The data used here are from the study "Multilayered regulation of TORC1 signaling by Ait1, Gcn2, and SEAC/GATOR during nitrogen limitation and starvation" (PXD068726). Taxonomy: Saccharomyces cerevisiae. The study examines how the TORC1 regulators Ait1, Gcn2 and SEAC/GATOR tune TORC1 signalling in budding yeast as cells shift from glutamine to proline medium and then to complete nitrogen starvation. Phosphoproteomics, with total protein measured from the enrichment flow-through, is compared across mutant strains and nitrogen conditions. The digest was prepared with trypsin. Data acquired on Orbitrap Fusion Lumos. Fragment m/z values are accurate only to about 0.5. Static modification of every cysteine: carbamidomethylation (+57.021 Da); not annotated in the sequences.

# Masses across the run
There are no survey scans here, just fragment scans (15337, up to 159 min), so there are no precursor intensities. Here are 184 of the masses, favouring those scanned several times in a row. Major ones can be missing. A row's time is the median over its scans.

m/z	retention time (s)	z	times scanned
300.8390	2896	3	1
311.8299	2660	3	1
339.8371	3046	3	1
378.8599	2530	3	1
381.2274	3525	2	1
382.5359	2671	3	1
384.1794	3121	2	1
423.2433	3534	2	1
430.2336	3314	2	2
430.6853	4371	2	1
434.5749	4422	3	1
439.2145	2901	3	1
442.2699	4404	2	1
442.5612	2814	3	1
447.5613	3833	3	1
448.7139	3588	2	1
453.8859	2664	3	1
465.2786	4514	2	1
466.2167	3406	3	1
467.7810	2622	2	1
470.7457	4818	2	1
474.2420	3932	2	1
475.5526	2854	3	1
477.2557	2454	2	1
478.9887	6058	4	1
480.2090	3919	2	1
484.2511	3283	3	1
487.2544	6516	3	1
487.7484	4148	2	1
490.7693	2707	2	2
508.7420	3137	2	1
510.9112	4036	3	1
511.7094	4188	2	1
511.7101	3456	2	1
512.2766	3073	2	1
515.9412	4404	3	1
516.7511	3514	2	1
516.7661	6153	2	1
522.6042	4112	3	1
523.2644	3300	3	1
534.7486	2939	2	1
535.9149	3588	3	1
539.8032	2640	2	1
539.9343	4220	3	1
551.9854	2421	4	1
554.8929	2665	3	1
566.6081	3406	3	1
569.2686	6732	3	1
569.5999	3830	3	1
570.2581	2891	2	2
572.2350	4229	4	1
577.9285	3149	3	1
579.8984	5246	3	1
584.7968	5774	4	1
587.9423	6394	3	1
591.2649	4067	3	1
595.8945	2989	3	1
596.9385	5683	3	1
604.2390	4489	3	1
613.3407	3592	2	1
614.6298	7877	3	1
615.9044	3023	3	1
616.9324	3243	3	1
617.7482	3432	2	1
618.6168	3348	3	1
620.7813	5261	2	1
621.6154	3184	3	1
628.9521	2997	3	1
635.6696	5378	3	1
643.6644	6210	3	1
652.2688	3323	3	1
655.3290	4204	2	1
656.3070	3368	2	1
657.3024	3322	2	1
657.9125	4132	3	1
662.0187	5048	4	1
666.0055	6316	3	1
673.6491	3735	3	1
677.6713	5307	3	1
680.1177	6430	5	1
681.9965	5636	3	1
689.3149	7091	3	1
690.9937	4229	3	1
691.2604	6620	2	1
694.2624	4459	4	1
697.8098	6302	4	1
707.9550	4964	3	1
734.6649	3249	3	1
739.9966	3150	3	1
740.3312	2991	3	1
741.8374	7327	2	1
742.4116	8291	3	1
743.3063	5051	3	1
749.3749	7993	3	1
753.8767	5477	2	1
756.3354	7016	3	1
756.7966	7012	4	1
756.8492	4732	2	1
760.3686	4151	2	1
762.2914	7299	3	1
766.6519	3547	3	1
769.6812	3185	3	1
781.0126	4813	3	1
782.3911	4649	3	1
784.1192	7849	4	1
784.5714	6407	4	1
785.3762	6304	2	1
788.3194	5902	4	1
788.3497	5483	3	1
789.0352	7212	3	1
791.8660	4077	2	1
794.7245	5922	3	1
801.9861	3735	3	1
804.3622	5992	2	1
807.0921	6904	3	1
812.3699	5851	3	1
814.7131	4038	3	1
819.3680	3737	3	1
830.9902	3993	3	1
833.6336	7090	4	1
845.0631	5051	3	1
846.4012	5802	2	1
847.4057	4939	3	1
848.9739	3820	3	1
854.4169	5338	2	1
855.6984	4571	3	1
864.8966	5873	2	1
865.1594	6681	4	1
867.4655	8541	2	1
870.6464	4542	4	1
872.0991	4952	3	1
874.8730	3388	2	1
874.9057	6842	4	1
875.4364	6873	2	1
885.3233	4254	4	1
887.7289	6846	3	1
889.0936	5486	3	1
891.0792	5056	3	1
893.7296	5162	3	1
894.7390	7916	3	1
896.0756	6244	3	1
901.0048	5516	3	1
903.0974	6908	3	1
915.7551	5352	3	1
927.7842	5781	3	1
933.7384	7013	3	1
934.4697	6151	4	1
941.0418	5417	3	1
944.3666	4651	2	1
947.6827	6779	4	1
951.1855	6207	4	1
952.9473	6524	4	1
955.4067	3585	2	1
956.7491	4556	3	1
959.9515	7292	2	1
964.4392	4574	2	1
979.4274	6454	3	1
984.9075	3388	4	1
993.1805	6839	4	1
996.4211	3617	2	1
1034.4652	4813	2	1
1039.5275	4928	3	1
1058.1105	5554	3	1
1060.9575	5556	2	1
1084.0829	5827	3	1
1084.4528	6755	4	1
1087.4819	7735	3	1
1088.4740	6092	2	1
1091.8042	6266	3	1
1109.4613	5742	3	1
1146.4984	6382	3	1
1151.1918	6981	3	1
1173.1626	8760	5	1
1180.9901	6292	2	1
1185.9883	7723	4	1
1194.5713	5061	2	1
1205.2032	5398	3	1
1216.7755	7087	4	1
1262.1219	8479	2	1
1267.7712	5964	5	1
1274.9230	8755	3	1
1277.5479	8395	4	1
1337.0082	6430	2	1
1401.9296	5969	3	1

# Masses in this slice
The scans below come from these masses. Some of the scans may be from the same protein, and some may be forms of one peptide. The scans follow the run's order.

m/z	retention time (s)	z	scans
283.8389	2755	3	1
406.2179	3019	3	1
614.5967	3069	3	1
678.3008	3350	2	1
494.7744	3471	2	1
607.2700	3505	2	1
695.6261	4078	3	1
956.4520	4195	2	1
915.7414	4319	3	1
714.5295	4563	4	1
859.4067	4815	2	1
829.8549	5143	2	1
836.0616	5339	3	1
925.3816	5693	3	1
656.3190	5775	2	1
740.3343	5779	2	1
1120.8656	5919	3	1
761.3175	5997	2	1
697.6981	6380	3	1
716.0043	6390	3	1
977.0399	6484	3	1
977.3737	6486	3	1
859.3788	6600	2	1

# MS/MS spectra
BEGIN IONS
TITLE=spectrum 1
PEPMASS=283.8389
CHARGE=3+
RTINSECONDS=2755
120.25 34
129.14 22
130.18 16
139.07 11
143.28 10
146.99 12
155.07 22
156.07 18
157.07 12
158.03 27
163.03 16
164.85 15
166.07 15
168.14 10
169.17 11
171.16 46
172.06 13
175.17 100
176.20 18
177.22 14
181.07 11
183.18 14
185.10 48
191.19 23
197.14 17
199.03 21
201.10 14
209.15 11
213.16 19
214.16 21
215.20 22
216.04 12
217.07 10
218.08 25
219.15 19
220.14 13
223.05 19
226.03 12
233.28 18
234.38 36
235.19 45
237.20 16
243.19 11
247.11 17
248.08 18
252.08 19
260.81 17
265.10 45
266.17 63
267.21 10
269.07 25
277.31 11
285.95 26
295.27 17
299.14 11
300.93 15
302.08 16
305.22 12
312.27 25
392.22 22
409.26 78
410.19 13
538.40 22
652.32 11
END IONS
Explained peaks: {"175.17": "y1 +R", "409.26": "y3 +PH", "392.22": "y3-NH3", "171.16": "a2", "312.27": "b3 or y2", "538.40": "b5 or y4", "410.19": "y3 M+1"}
Assignment: VVIEPHR
Match confidence: probable

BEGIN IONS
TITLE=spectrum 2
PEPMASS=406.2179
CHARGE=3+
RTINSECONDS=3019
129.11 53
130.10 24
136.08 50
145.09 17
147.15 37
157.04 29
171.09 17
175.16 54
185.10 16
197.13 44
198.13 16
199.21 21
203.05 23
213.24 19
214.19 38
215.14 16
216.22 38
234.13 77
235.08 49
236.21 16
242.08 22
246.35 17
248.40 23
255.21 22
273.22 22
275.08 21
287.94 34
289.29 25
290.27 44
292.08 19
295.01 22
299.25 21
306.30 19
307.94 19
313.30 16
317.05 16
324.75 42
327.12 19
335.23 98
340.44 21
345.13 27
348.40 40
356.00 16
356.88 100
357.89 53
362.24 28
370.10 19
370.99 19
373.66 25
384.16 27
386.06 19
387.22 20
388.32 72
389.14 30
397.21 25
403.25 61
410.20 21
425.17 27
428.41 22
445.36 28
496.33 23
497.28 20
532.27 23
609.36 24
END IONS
Explained peaks: {"175.16": "y1 +R", "290.27": "y2 +D", "403.25": "y3 +I", "532.27": "y4 +E", "214.19": "b2 +GR", "327.12": "b3 +L", "428.41": "b4 +T", "299.25": "a3"}
Assignment: GRLTQEEIDR
Match confidence: confident

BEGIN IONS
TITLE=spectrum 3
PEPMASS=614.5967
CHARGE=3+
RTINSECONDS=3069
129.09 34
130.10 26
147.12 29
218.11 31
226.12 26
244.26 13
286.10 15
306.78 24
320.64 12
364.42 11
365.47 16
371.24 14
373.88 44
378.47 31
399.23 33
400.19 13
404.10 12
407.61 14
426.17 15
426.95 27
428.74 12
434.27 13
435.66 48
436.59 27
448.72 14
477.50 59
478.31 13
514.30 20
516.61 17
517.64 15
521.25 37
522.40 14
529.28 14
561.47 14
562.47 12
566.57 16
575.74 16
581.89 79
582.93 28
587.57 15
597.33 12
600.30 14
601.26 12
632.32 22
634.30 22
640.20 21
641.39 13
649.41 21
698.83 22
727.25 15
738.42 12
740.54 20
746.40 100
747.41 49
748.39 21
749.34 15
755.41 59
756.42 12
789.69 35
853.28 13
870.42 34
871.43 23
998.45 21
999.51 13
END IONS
Explained peaks: {"147.12": "y1 +K", "218.11": "y2 +A", "434.27": "y4 +SE", "521.25": "y5 +S", "649.41": "y6 +Q", "746.40": "y7 +P", "373.88": "y7 2+", "286.10": "b2 +RE", "399.23": "b3 +L", "514.30": "b4 +D", "738.42": "b6 +S(+79.97)G", "853.28": "b7 +D", "597.33": "b10 2+ +DQP", "632.32": "y6-NH3", "320.64": "b6-H3PO4 2+", "755.41": "b7-H3PO4", "378.47": "b7-H3PO4 2+", "435.66": "b8-H3PO4 2+", "998.45": "b9-H3PO4", "371.24": "a3", "129.09": "a1 or y1-H2O", "581.89": "p-H3PO4 3+", "522.40": "y5 M+1", "747.41": "y7 M+1", "756.42": "b7-H3PO4 M+1", "999.51": "b9-H3PO4 M+1"}
Assignment: RELDS(+79.97)GDDQPQSSEAK
Match confidence: confident

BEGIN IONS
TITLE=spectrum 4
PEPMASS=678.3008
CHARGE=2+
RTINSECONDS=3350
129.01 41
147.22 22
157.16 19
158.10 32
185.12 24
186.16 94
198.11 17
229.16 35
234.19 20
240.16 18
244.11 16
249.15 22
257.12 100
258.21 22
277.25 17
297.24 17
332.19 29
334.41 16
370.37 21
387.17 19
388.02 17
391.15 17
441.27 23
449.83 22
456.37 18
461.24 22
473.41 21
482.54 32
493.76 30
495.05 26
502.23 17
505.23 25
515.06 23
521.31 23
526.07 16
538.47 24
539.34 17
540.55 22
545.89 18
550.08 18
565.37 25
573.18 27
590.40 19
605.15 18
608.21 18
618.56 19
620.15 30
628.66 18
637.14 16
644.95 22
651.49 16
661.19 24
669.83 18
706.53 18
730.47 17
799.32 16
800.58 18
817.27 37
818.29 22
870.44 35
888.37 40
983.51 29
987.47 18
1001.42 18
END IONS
Explained peaks: {"147.22": "y1 +K", "332.19": "y3 +AN", "461.24": "y4 +E", "590.40": "y5 +E", "661.19": "y6 +A", "493.76": "y9 2+ +ASS(+79.97)", "186.16": "b2 +NA", "257.12": "b3 +A", "441.27": "b5 +IA", "129.01": "y1-H2O", "244.11": "y2-NH3", "817.27": "y8-H3PO4", "888.37": "y9-H3PO4", "1001.42": "y10-H3PO4", "240.16": "b3-NH3", "158.10": "a2", "229.16": "a3", "818.29": "y8-H3PO4 M+1"}
Assignment: NAAIASS(+79.97)AEEANK
Match confidence: possible
Close rivals: NAAIAS(+79.97)SAEEANK, possible
Positional isomers that this scan does not fully resolve.

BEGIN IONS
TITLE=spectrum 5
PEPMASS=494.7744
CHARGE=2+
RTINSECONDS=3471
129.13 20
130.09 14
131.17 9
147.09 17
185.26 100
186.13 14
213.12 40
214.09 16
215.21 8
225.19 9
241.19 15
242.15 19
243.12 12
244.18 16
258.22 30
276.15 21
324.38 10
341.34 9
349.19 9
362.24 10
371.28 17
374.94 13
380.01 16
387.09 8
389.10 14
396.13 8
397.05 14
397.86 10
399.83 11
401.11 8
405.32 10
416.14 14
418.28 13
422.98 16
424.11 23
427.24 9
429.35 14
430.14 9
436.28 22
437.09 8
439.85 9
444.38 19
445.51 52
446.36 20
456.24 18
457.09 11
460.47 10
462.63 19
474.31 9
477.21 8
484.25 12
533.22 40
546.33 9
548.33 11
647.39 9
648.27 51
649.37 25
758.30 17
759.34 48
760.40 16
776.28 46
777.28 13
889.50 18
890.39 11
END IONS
Explained peaks: {"147.09": "y1 +K", "276.15": "y2 +E", "533.22": "y5 +SGL", "648.27": "y6 +D", "776.28": "y7 +Q", "889.50": "y8 +L", "445.51": "y8 2+", "213.12": "b2 +VL", "341.34": "b3 +Q", "456.24": "b4 +D", "758.30": "y7-H2O", "759.34": "y7-NH3", "185.26": "a2", "389.10": "y3 or y7 2+", "649.37": "y6 M+1", "760.40": "y7-NH3 M+1", "777.28": "y7 M+1", "890.39": "y8 M+1"}
Assignment: VLQDSGLEK
Match confidence: confident

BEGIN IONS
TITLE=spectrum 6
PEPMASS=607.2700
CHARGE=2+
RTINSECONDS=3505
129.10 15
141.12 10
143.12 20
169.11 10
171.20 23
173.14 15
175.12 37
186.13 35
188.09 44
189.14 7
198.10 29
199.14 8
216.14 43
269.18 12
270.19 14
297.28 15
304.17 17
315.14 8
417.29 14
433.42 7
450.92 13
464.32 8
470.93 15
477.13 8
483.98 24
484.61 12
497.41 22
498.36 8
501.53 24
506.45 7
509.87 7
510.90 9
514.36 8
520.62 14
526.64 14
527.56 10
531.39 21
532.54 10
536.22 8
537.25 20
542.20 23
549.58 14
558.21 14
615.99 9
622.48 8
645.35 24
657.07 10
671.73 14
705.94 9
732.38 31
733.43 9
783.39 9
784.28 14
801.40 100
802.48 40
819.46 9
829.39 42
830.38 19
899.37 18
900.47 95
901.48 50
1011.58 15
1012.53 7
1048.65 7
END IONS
Explained peaks: {"175.12": "y1 +R", "304.17": "y2 +E", "417.29": "y3 +L", "531.39": "y4 +N", "645.35": "y5 +N", "732.38": "y6 +S", "899.37": "y7 +S(+79.97)", "216.14": "b2 +NT", "315.14": "b3 +V", "801.40": "y7-H3PO4", "900.47": "y8-H3PO4", "198.10": "b2-H2O", "188.09": "a2", "558.21": "p-H3PO4 2+", "733.43": "y6 M+1", "802.48": "y7-H3PO4 M+1", "901.48": "y8-H3PO4 M+1"}
Assignment: NTVS(+79.97)SNNLER
Match confidence: probable

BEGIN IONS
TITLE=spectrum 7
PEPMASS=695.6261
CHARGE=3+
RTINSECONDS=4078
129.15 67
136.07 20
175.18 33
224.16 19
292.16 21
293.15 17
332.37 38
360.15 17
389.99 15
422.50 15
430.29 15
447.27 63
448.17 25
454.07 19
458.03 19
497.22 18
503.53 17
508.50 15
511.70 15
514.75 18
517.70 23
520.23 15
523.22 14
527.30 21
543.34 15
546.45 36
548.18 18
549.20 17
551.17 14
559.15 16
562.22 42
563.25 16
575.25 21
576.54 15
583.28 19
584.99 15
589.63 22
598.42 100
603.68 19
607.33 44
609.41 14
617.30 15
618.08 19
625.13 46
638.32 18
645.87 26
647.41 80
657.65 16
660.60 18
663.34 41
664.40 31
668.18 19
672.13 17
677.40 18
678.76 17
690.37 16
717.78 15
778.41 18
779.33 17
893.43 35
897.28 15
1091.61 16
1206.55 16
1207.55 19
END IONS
Explained peaks: {"175.18": "y1 +R", "360.15": "y3 +GK", "447.27": "y4 +S", "224.16": "y4 2+", "562.22": "y5 +D", "332.37": "y6 2+ +T", "778.41": "y7 +D", "893.43": "y8 +D", "897.28": "y15 2+", "292.16": "b2 +KY", "520.23": "b4 +EV", "430.29": "y4-NH3", "546.45": "y10-H3PO4 2+", "677.40": "y12-H3PO4 2+", "617.30": "b5-NH3", "136.07": "immonium Y", "448.17": "y4 M+1", "563.25": "y5 M+1"}
Assignment: KYEVNFDT(+79.97)DDDTDSGKR
Match confidence: confident

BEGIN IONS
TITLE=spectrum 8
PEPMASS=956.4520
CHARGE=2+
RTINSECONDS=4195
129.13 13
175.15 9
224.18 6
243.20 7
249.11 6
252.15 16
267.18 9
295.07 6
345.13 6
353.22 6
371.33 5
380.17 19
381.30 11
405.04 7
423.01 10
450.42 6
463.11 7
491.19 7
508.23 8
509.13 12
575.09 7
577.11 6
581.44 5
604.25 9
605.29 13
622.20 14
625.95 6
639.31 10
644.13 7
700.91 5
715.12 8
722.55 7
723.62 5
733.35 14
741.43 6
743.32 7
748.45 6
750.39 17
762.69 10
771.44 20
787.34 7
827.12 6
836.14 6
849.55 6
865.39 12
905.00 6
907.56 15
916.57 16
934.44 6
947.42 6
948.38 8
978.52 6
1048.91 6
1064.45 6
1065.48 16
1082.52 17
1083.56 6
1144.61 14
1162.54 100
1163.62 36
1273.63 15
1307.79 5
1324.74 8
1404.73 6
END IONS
Explained peaks: {"175.15": "y1 +R", "865.39": "y6", "978.52": "y7 +I", "1065.48": "y8 +S", "1162.54": "y9 +P", "1404.73": "y11 +NQ", "771.44": "y12 2+ +H", "371.33": "b3 +KLE", "508.23": "b4 +H", "750.39": "b6 +NQ", "934.44": "b8 +PS", "1144.61": "y9-H2O", "1273.63": "y10-NH3", "224.18": "b2-H2O", "353.22": "b3-H2O", "491.19": "b4-NH3", "604.25": "b5-H2O", "605.29": "b5-NH3", "733.35": "b6-NH3", "916.57": "b8-H2O", "722.55": "a6", "947.42": "p-H2O 2+", "1163.62": "y9 M+1"}
Assignment: KLEHNQPSISY(+79.97)ICSR
Match confidence: likely
Close rivals: KLEHNQPSISYICS(+79.97)R, unlikely; KLEHNQPSIS(+79.97)YICSR, unlikely
Positional isomers that this scan does not fully resolve.

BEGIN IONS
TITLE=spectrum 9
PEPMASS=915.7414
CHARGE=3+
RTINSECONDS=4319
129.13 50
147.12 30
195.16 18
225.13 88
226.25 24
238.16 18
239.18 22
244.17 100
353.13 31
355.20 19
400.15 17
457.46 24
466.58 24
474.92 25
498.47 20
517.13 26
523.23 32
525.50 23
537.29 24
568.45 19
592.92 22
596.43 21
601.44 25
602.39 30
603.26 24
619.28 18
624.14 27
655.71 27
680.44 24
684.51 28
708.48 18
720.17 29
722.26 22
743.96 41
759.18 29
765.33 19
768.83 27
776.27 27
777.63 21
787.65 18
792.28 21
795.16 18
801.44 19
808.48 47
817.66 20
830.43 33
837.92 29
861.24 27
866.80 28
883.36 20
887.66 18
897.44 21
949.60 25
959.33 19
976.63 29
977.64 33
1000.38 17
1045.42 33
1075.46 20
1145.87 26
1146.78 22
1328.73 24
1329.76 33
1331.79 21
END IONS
Explained peaks: {"147.12": "y1 +K", "244.17": "y2 +P", "759.18": "y7", "959.33": "y9 +SI", "1329.76": "y13", "225.13": "b2 +HS", "353.13": "b3 +Q", "537.29": "b5 +LA", "949.60": "b9", "708.48": "b13 2+", "801.44": "b15 2+ +SV", "129.13": "y1-H2O", "400.15": "y4-H3PO4", "523.23": "y11-H3PO4 2+", "1075.46": "b22-H3PO4 2+"}
Assignment: HSQLASTSHTTS(+79.97)PSVSPSISSSSS(+79.97)PK as its M+1 isotope
Match confidence: unlikely
Close rivals: HSQLASTSHTTS(+79.97)PSVS(+79.97)PSISSSSSPK as its M+1 isotope, unlikely; HSQLASTSHTTS(+79.97)PSVSPSISSSS(+79.97)SPK as its M+1 isotope, unlikely; HSQLASTSHT(+79.97)TSPSVSPSISSSSS(+79.97)PK as its M+1 isotope, unlikely
Positional isomers that this scan does not fully resolve.

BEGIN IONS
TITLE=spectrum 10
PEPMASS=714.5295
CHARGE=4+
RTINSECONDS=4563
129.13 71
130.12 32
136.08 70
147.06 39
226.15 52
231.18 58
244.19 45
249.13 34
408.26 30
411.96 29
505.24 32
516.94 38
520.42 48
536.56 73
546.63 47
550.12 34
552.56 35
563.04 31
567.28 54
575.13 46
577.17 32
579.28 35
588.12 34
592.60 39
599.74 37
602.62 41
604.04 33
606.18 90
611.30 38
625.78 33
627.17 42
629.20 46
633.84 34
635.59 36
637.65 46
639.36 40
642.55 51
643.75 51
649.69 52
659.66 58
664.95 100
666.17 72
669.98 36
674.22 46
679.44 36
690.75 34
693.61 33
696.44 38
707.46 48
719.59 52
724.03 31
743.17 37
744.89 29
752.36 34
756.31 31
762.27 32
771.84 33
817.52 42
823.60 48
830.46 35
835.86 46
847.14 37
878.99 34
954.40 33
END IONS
Explained peaks: -
Assignment: no reliable match

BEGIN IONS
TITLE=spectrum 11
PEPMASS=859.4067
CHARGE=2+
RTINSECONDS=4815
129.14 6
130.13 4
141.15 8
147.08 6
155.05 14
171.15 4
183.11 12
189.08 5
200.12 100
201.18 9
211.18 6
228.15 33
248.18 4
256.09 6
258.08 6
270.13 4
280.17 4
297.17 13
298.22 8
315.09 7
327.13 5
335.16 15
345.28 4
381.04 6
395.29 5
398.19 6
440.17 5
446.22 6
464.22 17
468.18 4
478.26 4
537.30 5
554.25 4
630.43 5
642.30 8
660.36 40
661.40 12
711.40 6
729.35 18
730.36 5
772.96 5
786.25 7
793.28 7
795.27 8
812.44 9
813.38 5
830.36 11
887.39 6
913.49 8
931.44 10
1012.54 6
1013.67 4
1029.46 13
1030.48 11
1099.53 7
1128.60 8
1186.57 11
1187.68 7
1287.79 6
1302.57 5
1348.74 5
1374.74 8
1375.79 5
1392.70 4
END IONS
Explained peaks: {"147.08": "y1 +K", "248.18": "y2 +T", "335.16": "y3 +S", "464.22": "y4 +E", "660.36": "y6 +PV", "1029.46": "y9 +TTS(+79.97)", "1128.60": "y10 +V", "1302.57": "y12 +SS", "228.15": "b2 +NI", "315.09": "b3 +S", "129.14": "y1-H2O", "446.22": "y4-H2O", "642.30": "y6-H2O", "729.35": "y7-H3PO4", "830.36": "y8-H3PO4", "931.44": "y9-H3PO4", "1392.70": "y14-H3PO4", "211.18": "b2-NH3", "297.17": "b3-H2O", "398.19": "b4-H2O", "200.12": "a2", "730.36": "y7-H3PO4 M+1"}
Assignment: NISTSSVTTS(+79.97)PVESTK
Match confidence: likely
Close rivals: NISTSSVTT(+79.97)SPVESTK, unlikely; NISTSSVT(+79.97)TSPVESTK, unlikely
Positional isomers that this scan does not fully resolve.

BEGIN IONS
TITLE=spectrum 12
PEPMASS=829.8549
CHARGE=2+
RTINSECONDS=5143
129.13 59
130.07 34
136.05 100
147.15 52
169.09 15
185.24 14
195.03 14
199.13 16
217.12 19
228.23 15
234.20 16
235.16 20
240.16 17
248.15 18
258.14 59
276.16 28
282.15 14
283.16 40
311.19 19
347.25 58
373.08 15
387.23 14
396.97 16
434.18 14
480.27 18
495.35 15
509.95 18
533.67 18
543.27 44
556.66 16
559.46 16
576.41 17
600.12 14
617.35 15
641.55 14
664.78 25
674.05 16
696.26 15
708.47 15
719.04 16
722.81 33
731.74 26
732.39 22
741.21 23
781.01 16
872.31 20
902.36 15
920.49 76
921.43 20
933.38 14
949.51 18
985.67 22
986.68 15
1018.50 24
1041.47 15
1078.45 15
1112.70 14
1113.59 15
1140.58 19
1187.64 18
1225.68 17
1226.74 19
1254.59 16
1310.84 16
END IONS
Explained peaks: {"147.15": "y1 +K", "276.16": "y2 +E", "347.25": "y3 +A", "543.27": "y5 +PV", "617.35": "y10 2+", "311.19": "b2 +YF", "129.13": "y1-H2O", "258.14": "y2-H2O", "949.51": "y8-H2O", "495.35": "b4-H3PO4", "1018.50": "b8-H3PO4", "509.95": "b8-H3PO4 2+", "283.16": "a2", "781.01": "p-H3PO4 2+"}
Assignment: YFDS(+79.97)VRST(+79.97)PVAEK
Match confidence: possible
Close rivals: YFDSVRS(+79.97)T(+79.97)PVAEK, unlikely; YFDS(+79.97)VRS(+79.97)TPVAEK, unlikely
Positional isomers that this scan does not fully resolve.

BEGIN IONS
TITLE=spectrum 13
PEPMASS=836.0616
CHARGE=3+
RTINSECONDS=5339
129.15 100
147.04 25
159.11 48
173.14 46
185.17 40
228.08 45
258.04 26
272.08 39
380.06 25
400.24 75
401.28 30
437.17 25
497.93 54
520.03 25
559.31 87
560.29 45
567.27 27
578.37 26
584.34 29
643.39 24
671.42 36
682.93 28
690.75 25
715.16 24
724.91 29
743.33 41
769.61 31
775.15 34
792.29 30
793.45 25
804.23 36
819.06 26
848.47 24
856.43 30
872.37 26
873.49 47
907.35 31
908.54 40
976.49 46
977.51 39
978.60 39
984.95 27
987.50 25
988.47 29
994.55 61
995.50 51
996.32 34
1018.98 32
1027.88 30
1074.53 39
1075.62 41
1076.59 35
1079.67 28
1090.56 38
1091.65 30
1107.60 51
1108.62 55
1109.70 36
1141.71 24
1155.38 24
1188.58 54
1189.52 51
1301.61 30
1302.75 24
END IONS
Explained peaks: {"147.04": "y1 +K", "400.24": "y3 +PR", "567.27": "y4 +S(+79.97)", "856.43": "y7 +SSD", "908.54": "y16 2+", "792.29": "b8", "907.35": "b9 +D", "994.55": "b10 +S", "497.93": "b10 2+", "1107.60": "b11 +I", "129.15": "y1-H2O", "584.34": "y5-H3PO4", "671.42": "y6-H3PO4", "380.06": "y7-H3PO4 2+", "872.37": "y8-H3PO4", "987.50": "y9-H3PO4", "1074.53": "y10-H3PO4", "1155.38": "y10-NH3", "1301.61": "y12-H3PO4", "1302.75": "y12-H3PO4 M+1"}
Assignment: KLSFTGGTDSILNSDNSSDS(+79.97)PRK
Match confidence: confident

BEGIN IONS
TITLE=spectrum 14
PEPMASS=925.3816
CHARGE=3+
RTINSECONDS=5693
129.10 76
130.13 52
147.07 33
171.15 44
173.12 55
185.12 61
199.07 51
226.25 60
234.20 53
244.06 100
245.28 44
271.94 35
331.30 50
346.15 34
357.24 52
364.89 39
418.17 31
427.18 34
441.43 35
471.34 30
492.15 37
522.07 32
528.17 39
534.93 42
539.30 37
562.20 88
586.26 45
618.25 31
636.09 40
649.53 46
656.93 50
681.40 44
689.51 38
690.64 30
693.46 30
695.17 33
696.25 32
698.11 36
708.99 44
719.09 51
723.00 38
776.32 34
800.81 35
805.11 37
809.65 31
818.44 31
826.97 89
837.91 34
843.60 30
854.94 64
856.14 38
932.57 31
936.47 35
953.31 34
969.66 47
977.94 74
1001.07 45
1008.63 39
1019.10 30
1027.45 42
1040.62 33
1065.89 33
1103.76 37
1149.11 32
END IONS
Explained peaks: {"147.07": "y1 +K", "234.20": "y2 +S", "331.30": "y3 +P", "418.17": "y4 +S", "562.20": "y6 +GS", "953.31": "y9 +EDF", "818.44": "b9", "681.40": "b14 2+", "129.10": "y1-H2O", "173.12": "a2"}
Assignment: EAGSNSSNAISLDDDDDDEDFGSSPSK
Match confidence: probable

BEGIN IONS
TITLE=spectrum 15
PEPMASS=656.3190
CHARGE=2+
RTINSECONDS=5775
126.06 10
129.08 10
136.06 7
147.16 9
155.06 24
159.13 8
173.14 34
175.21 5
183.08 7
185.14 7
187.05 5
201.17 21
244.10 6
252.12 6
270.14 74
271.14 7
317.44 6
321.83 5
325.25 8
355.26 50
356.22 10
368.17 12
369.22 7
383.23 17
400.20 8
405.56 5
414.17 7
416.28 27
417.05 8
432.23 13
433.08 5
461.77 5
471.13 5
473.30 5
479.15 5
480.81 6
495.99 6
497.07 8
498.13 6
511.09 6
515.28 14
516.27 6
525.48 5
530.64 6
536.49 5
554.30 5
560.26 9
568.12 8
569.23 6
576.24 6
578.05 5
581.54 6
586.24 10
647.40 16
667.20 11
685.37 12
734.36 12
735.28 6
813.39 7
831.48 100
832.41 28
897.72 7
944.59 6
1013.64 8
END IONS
Explained peaks: {"147.16": "y1 +K", "432.23": "y4 +DAV", "734.36": "y8", "831.48": "y9 +P", "416.28": "y9 2+", "944.59": "y10 +L", "201.17": "b2 +SL", "368.17": "b3 +S(+79.97)", "129.08": "y1-H2O", "813.39": "y9-H2O", "1013.64": "y11-H3PO4", "183.08": "b2-H2O", "270.14": "b3-H3PO4", "383.23": "b4-H3PO4", "173.14": "a2", "560.26": "b5-H2O or y6", "735.28": "y8 M+1", "832.41": "y9 M+1"}
Assignment: SLS(+79.97)LPSSGADAVK
Match confidence: probable
Close rivals: S(+79.97)LSLPSSGADAVK, unlikely
Positional isomers that this scan does not fully resolve.

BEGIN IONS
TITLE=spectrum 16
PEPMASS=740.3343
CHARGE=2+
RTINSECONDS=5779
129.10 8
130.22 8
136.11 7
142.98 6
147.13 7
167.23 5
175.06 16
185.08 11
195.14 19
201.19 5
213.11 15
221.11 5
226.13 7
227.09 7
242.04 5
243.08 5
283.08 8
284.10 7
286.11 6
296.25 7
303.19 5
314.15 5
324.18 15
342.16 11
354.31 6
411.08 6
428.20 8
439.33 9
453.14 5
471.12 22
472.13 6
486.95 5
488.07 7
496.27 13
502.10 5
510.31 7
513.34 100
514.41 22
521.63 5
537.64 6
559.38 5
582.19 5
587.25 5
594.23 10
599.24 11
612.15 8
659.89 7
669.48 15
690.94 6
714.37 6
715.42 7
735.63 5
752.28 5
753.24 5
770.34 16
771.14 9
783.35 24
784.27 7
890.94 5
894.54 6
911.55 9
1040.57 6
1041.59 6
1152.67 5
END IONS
Explained peaks: {"175.06": "y1 +R", "303.19": "y2 +Q", "513.34": "y4 +PL", "669.48": "y6 +GV", "783.35": "y7 +N", "911.55": "y8 +Q", "1040.57": "y9 +E", "286.11": "y2-NH3", "496.27": "y4-NH3", "594.23": "y5-H2O", "894.54": "y8-NH3", "1152.67": "y10-NH3", "213.11": "b2-H3PO4", "342.16": "b3-H3PO4", "471.12": "b4-H3PO4", "599.24": "b5-H3PO4", "770.34": "b7-H3PO4", "283.08": "a2", "472.13": "b4-H3PO4 M+1", "514.41": "y4 M+1", "771.14": "b7-H3PO4 M+1", "784.27": "y7 M+1"}
Assignment: (+42.01)-S(+79.97)TEEQNGVPLQR
Match confidence: possible
Close rivals: (+42.01)-ST(+79.97)EEQNGVPLQR, possible
Positional isomers that this scan does not fully resolve.

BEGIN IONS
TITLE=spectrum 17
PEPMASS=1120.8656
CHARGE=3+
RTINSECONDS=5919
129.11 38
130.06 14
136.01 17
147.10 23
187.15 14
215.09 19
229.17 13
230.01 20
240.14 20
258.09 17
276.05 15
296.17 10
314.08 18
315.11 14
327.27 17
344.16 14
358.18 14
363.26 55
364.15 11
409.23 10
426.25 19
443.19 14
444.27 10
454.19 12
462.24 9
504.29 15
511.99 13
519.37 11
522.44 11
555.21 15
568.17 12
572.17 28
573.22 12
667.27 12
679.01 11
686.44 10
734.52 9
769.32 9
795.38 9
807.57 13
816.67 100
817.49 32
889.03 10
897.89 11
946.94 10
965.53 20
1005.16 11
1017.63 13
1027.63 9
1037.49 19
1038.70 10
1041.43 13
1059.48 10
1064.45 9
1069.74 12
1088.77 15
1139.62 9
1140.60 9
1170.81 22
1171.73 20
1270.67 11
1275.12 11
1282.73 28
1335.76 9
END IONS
Explained peaks: {"147.10": "y1 +K", "276.05": "y2 +E", "363.26": "y3 +S", "462.24": "y4 +V", "965.53": "y8", "1064.45": "y9 +V", "816.67": "y14 2+", "1069.74": "y18 2+", "215.09": "b2 +VD", "314.08": "b3 +V", "443.19": "b4 +E", "572.17": "b5 +E", "129.11": "y1-H2O", "258.09": "y2-H2O", "769.32": "b7-H3PO4", "187.15": "a2", "296.17": "b3-H2O or y5 2+", "1005.16": "y17 2+ or b17-H2O 2+", "136.01": "immonium Y", "364.15": "y3 M+1", "573.22": "b5 M+1"}
Assignment: VDVEEKS(+79.97)QEVEYVDPTVNRVPNYEVSEK
Match confidence: probable
Close rivals: VDVEEKSQEVEY(+79.97)VDPTVNRVPNYEVSEK, unlikely
Positional isomers that this scan does not fully resolve.

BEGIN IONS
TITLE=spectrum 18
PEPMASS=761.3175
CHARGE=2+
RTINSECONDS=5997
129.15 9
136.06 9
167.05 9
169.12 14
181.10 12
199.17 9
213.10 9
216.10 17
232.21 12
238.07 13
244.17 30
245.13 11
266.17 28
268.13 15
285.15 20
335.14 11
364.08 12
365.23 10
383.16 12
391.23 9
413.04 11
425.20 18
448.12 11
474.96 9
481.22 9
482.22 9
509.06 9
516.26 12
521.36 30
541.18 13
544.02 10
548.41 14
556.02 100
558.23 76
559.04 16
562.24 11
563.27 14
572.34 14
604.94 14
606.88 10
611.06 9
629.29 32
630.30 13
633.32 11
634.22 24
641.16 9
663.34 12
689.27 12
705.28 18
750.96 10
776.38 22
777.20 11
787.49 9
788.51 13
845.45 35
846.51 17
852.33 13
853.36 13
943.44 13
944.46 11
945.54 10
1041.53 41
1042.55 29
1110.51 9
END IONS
Explained peaks: {"232.21": "y2 +GR", "558.23": "y5 +PTQ", "629.29": "y6 +A", "776.38": "y7 +F", "943.44": "y8 +S(+79.97)", "216.10": "b2 +SQ", "383.16": "b3 +S(+79.97)", "845.45": "y8-H3PO4", "1041.53": "y10-H3PO4", "521.36": "y10-H3PO4 2+", "604.94": "y11-H3PO4 2+", "285.15": "b3-H3PO4", "481.22": "b5-H3PO4", "562.24": "b5-NH3", "559.04": "y5 M+1", "630.30": "y6 M+1", "777.20": "y7 M+1", "846.51": "y8-H3PO4 M+1"}
Assignment: SQS(+79.97)PVS(+79.97)FAPTQGR
Match confidence: confident

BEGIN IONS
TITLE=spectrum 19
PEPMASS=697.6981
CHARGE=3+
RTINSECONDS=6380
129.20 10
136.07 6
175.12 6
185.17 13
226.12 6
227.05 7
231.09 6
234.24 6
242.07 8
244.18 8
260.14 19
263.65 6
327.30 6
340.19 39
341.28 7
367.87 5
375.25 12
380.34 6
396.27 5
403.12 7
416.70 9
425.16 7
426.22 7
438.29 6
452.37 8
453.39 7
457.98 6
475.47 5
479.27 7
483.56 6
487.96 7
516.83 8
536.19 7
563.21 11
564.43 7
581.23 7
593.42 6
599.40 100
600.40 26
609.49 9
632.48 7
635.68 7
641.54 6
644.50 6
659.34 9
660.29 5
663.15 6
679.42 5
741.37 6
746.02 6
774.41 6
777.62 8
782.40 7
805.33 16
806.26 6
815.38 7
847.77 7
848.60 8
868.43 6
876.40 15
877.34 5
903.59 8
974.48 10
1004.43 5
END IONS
Explained peaks: {"234.24": "y2 +SK", "563.21": "y5 +TDI", "805.33": "y7 +NQ", "876.40": "y8 +A", "1004.43": "y9 +Q", "416.70": "b8 2+", "903.59": "b9 +A", "974.48": "b10 +A", "479.27": "b5-H3PO4", "367.87": "b8-H3PO4 2+", "599.40": "b12-H2O 2+", "806.26": "y7 M+1", "877.34": "y8 M+1"}
Assignment: VRPGS(+79.97)IAAAALQANQTDISK
Match confidence: probable

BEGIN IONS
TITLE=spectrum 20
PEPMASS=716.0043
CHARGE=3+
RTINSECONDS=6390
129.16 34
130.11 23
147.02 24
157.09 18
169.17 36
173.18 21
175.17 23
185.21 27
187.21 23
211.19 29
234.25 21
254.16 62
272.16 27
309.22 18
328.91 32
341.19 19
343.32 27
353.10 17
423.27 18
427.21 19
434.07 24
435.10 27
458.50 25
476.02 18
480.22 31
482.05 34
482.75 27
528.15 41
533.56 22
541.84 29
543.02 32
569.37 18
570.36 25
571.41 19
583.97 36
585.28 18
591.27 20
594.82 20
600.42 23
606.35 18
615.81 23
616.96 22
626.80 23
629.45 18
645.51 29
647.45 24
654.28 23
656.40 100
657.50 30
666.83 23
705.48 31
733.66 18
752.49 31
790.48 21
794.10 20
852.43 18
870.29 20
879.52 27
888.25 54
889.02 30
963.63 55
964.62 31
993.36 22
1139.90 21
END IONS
Explained peaks: {"147.02": "y1 +K", "234.25": "y2 +S", "175.17": "y3 2+ +D", "656.40": "y6 +PPL", "328.91": "y6 2+", "963.63": "y9 +PPL", "666.83": "y13 2+", "794.10": "b15 2+", "129.16": "y1-H2O", "341.19": "b3-H3PO4", "591.27": "b12-H3PO4 2+", "543.02": "b11-H3PO4 2+ or b5-H3PO4", "657.50": "y6 M+1", "964.62": "y9 M+1"}
Assignment: QT(+79.97)EDSTANSPAPPLPPLDSK as its M+1 isotope
Match confidence: possible
Close rivals: QTEDSTANS(+79.97)PAPPLPPLDSK as its M+1 isotope, unlikely; QTEDS(+79.97)TANSPAPPLPPLDSK as its M+1 isotope, unlikely
Positional isomers that this scan does not fully resolve.

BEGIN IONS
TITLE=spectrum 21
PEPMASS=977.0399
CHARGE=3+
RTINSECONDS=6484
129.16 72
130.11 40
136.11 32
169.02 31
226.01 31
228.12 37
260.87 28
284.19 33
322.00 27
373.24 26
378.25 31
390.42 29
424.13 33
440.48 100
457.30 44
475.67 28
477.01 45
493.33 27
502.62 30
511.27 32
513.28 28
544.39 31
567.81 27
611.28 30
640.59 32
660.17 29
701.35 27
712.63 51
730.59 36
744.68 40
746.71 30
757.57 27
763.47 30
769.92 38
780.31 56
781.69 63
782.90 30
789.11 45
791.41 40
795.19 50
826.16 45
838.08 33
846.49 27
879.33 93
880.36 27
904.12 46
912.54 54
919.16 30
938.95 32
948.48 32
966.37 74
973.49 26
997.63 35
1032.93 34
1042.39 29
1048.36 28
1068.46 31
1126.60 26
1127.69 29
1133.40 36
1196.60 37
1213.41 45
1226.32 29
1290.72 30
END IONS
Explained peaks: {"493.33": "y4", "1127.69": "y9", "1133.40": "y19 2+", "780.31": "b6", "879.33": "b7 +V", "440.48": "b7 2+", "966.37": "b8 +S", "1126.60": "b9 +C", "730.59": "b12 2+ +SMD", "973.49": "y16-H2O 2+", "129.16": "a1 or y1-H2O", "1213.41": "b10 or b21-H3PO4 2+", "880.36": "b7 M+1"}
Assignment: RMDDFDVSCSMDDVES(+79.97)VSS(+79.97)NSMKK
Match confidence: unlikely
Close rivals: RMDDFDVSCSMDDVESVS(+79.97)S(+79.97)NSMKK, unlikely; RMDDFDVSCSMDDVES(+79.97)VS(+79.97)SNSMKK, unlikely; RMDDFDVSCSMDDVES(+79.97)VSSNS(+79.97)MKK, unlikely
Positional isomers that this scan does not fully resolve.

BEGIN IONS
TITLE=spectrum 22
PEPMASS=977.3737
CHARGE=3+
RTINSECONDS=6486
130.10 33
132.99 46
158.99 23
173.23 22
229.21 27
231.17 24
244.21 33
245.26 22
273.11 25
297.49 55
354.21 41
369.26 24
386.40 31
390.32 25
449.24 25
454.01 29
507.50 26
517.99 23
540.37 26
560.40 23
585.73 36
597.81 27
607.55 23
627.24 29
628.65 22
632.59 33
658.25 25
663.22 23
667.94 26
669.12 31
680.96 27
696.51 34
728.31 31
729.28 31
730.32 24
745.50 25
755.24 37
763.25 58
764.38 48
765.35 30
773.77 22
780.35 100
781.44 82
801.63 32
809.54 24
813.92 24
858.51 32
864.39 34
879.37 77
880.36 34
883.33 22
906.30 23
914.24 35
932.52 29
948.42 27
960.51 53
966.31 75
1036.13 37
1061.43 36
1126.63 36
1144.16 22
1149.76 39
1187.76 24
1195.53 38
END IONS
Explained peaks: {"960.51": "y8", "780.35": "b6", "879.37": "b7 +V", "966.31": "b8 +S", "948.42": "b8-H2O", "1195.53": "b10-H2O", "607.55": "b10 2+ or y5", "880.36": "b7 M+1"}
Assignment: RMDDFDVSCSMDDVES(+79.97)VSS(+79.97)NSMKK as its M+1 isotope
Match confidence: unlikely
Close rivals: RMDDFDVSCSMDDVES(+79.97)VSSNS(+79.97)MKK as its M+1 isotope, unlikely; RMDDFDVSCS(+79.97)MDDVES(+79.97)VSSNSMKK as its M+1 isotope, unlikely; RMDDFDVSCSMDDVESVS(+79.97)S(+79.97)NSMKK as its M+1 isotope, unlikely
Positional isomers that this scan does not fully resolve.

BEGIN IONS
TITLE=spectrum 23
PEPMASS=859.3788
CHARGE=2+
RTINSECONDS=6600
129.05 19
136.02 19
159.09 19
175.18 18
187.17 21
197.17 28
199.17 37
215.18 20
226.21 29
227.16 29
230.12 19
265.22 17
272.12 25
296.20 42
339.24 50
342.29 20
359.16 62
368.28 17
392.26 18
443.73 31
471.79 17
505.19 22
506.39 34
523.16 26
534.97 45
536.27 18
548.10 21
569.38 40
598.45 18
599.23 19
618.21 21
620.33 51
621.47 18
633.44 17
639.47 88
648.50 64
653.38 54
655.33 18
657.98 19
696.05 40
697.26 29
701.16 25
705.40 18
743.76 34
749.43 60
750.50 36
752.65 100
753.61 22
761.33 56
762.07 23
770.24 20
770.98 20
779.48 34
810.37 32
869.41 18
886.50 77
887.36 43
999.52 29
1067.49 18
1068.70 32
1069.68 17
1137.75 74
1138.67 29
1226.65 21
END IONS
Explained peaks: {"175.18": "y1 +R", "359.16": "y3 +PS", "506.39": "y4 +F", "620.33": "y5 +N", "749.43": "y6 +E", "886.50": "y7 +H", "443.73": "y7 2+", "999.52": "y8 +I", "227.16": "b2 +IL", "342.29": "y3-NH3", "869.41": "y7-NH3", "1068.70": "y9-H3PO4", "534.97": "y9-H3PO4 2+", "296.20": "b3-H2O", "199.17": "a2", "810.37": "p-H3PO4 2+", "621.47": "y5 M+1", "750.50": "y6 M+1", "887.36": "y7 M+1", "1069.68": "y9-H3PO4 M+1"}
Assignment: ILSAS(+79.97)S(+79.97)IHENFPSR
Match confidence: possible
Close rivals: ILS(+79.97)ASS(+79.97)IHENFPSR, unlikely; ILS(+79.97)AS(+79.97)SIHENFPSR, unlikely
Positional isomers that this scan does not fully resolve.

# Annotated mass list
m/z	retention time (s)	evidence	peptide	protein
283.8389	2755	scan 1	VVIEPHR	NOP1
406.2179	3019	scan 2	GRLTQEEIDR	KAR2
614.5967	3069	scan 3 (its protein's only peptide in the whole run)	RELDS(+79.97)GDDQPQSSEAK	BRR2 (rests on one peptide)
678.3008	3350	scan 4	NAAIASS(+79.97)AEEANK (site uncertain)	CAP2
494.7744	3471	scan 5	VLQDSGLEK	KAR2
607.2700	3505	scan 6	NTVS(+79.97)SNNLER	NSG2
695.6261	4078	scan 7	KYEVNFDT(+79.97)DDDTDSGKR	BCP1
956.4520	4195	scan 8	KLEHNQPSISY(+79.97)ICSR (site uncertain)	MCK1
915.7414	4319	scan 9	HSQLASTSHTTS(+79.97)PSVSPSISSSSS(+79.97)PK as its M+1 isotope (only a guess)	YBR225W, if the peptide is right
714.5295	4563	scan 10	no label	-
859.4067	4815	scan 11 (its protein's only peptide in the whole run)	NISTSSVTTS(+79.97)PVESTK (site uncertain)	MON2 (rests on one peptide)
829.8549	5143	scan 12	YFDS(+79.97)VRST(+79.97)PVAEK (site uncertain)	YGR250C
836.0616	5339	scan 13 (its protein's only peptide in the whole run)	KLSFTGGTDSILNSDNSSDS(+79.97)PRK	VHS3 (rests on one peptide)
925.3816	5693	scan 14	EAGSNSSNAISLDDDDDDEDFGSSPSK	TFA2
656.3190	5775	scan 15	SLS(+79.97)LPSSGADAVK (site uncertain)	YBR225W
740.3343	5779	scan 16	(+42.01)-S(+79.97)TEEQNGVPLQR (site uncertain)	MCK1
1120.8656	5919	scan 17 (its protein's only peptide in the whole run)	VDVEEKS(+79.97)QEVEYVDPTVNRVPNYEVSEK (site uncertain)	RPN7 (rests on one peptide)
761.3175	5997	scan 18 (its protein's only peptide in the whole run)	SQS(+79.97)PVS(+79.97)FAPTQGR	USA1 (rests on one peptide)
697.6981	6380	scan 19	VRPGS(+79.97)IAAAALQANQTDISK	TFA2
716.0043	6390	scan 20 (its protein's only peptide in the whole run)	QT(+79.97)EDSTANSPAPPLPPLDSK as its M+1 isotope (only a guess)	BRO1, if the peptide is right (rests on one peptide)
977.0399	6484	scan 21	RMDDFDVSCSMDDVES(+79.97)VSS(+79.97)NSMKK (only a guess)	ATG4, if the peptide is right
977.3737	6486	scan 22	RMDDFDVSCSMDDVES(+79.97)VSS(+79.97)NSMKK as its M+1 isotope (only a guess)	ATG4, if the peptide is right
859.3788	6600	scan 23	ILSAS(+79.97)S(+79.97)IHENFPSR (site uncertain)	NSG2

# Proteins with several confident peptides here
- Scans 2 and 5: 2 peptides of Endoplasmic reticulum chaperone BiP (KAR2, P16474). These scans cover residues 365-373 and 551-560 of its 682 residues.
- Scans 6 and 23: 2 peptides of Protein NSG2 (NSG2, P53898). These scans cover residues 78-101 of its 299 residues.
- Scans 8 and 16: 2 peptides of Protein kinase MCK1 (MCK1, P21965). These scans cover residues 2-13 and 189-203 of its 375 residues.
- Scans 14 and 19: 2 peptides of Transcription initiation factor IIE subunit beta (TFA2, P36145). These scans cover residues 74-100 and 102-121 of its 328 residues.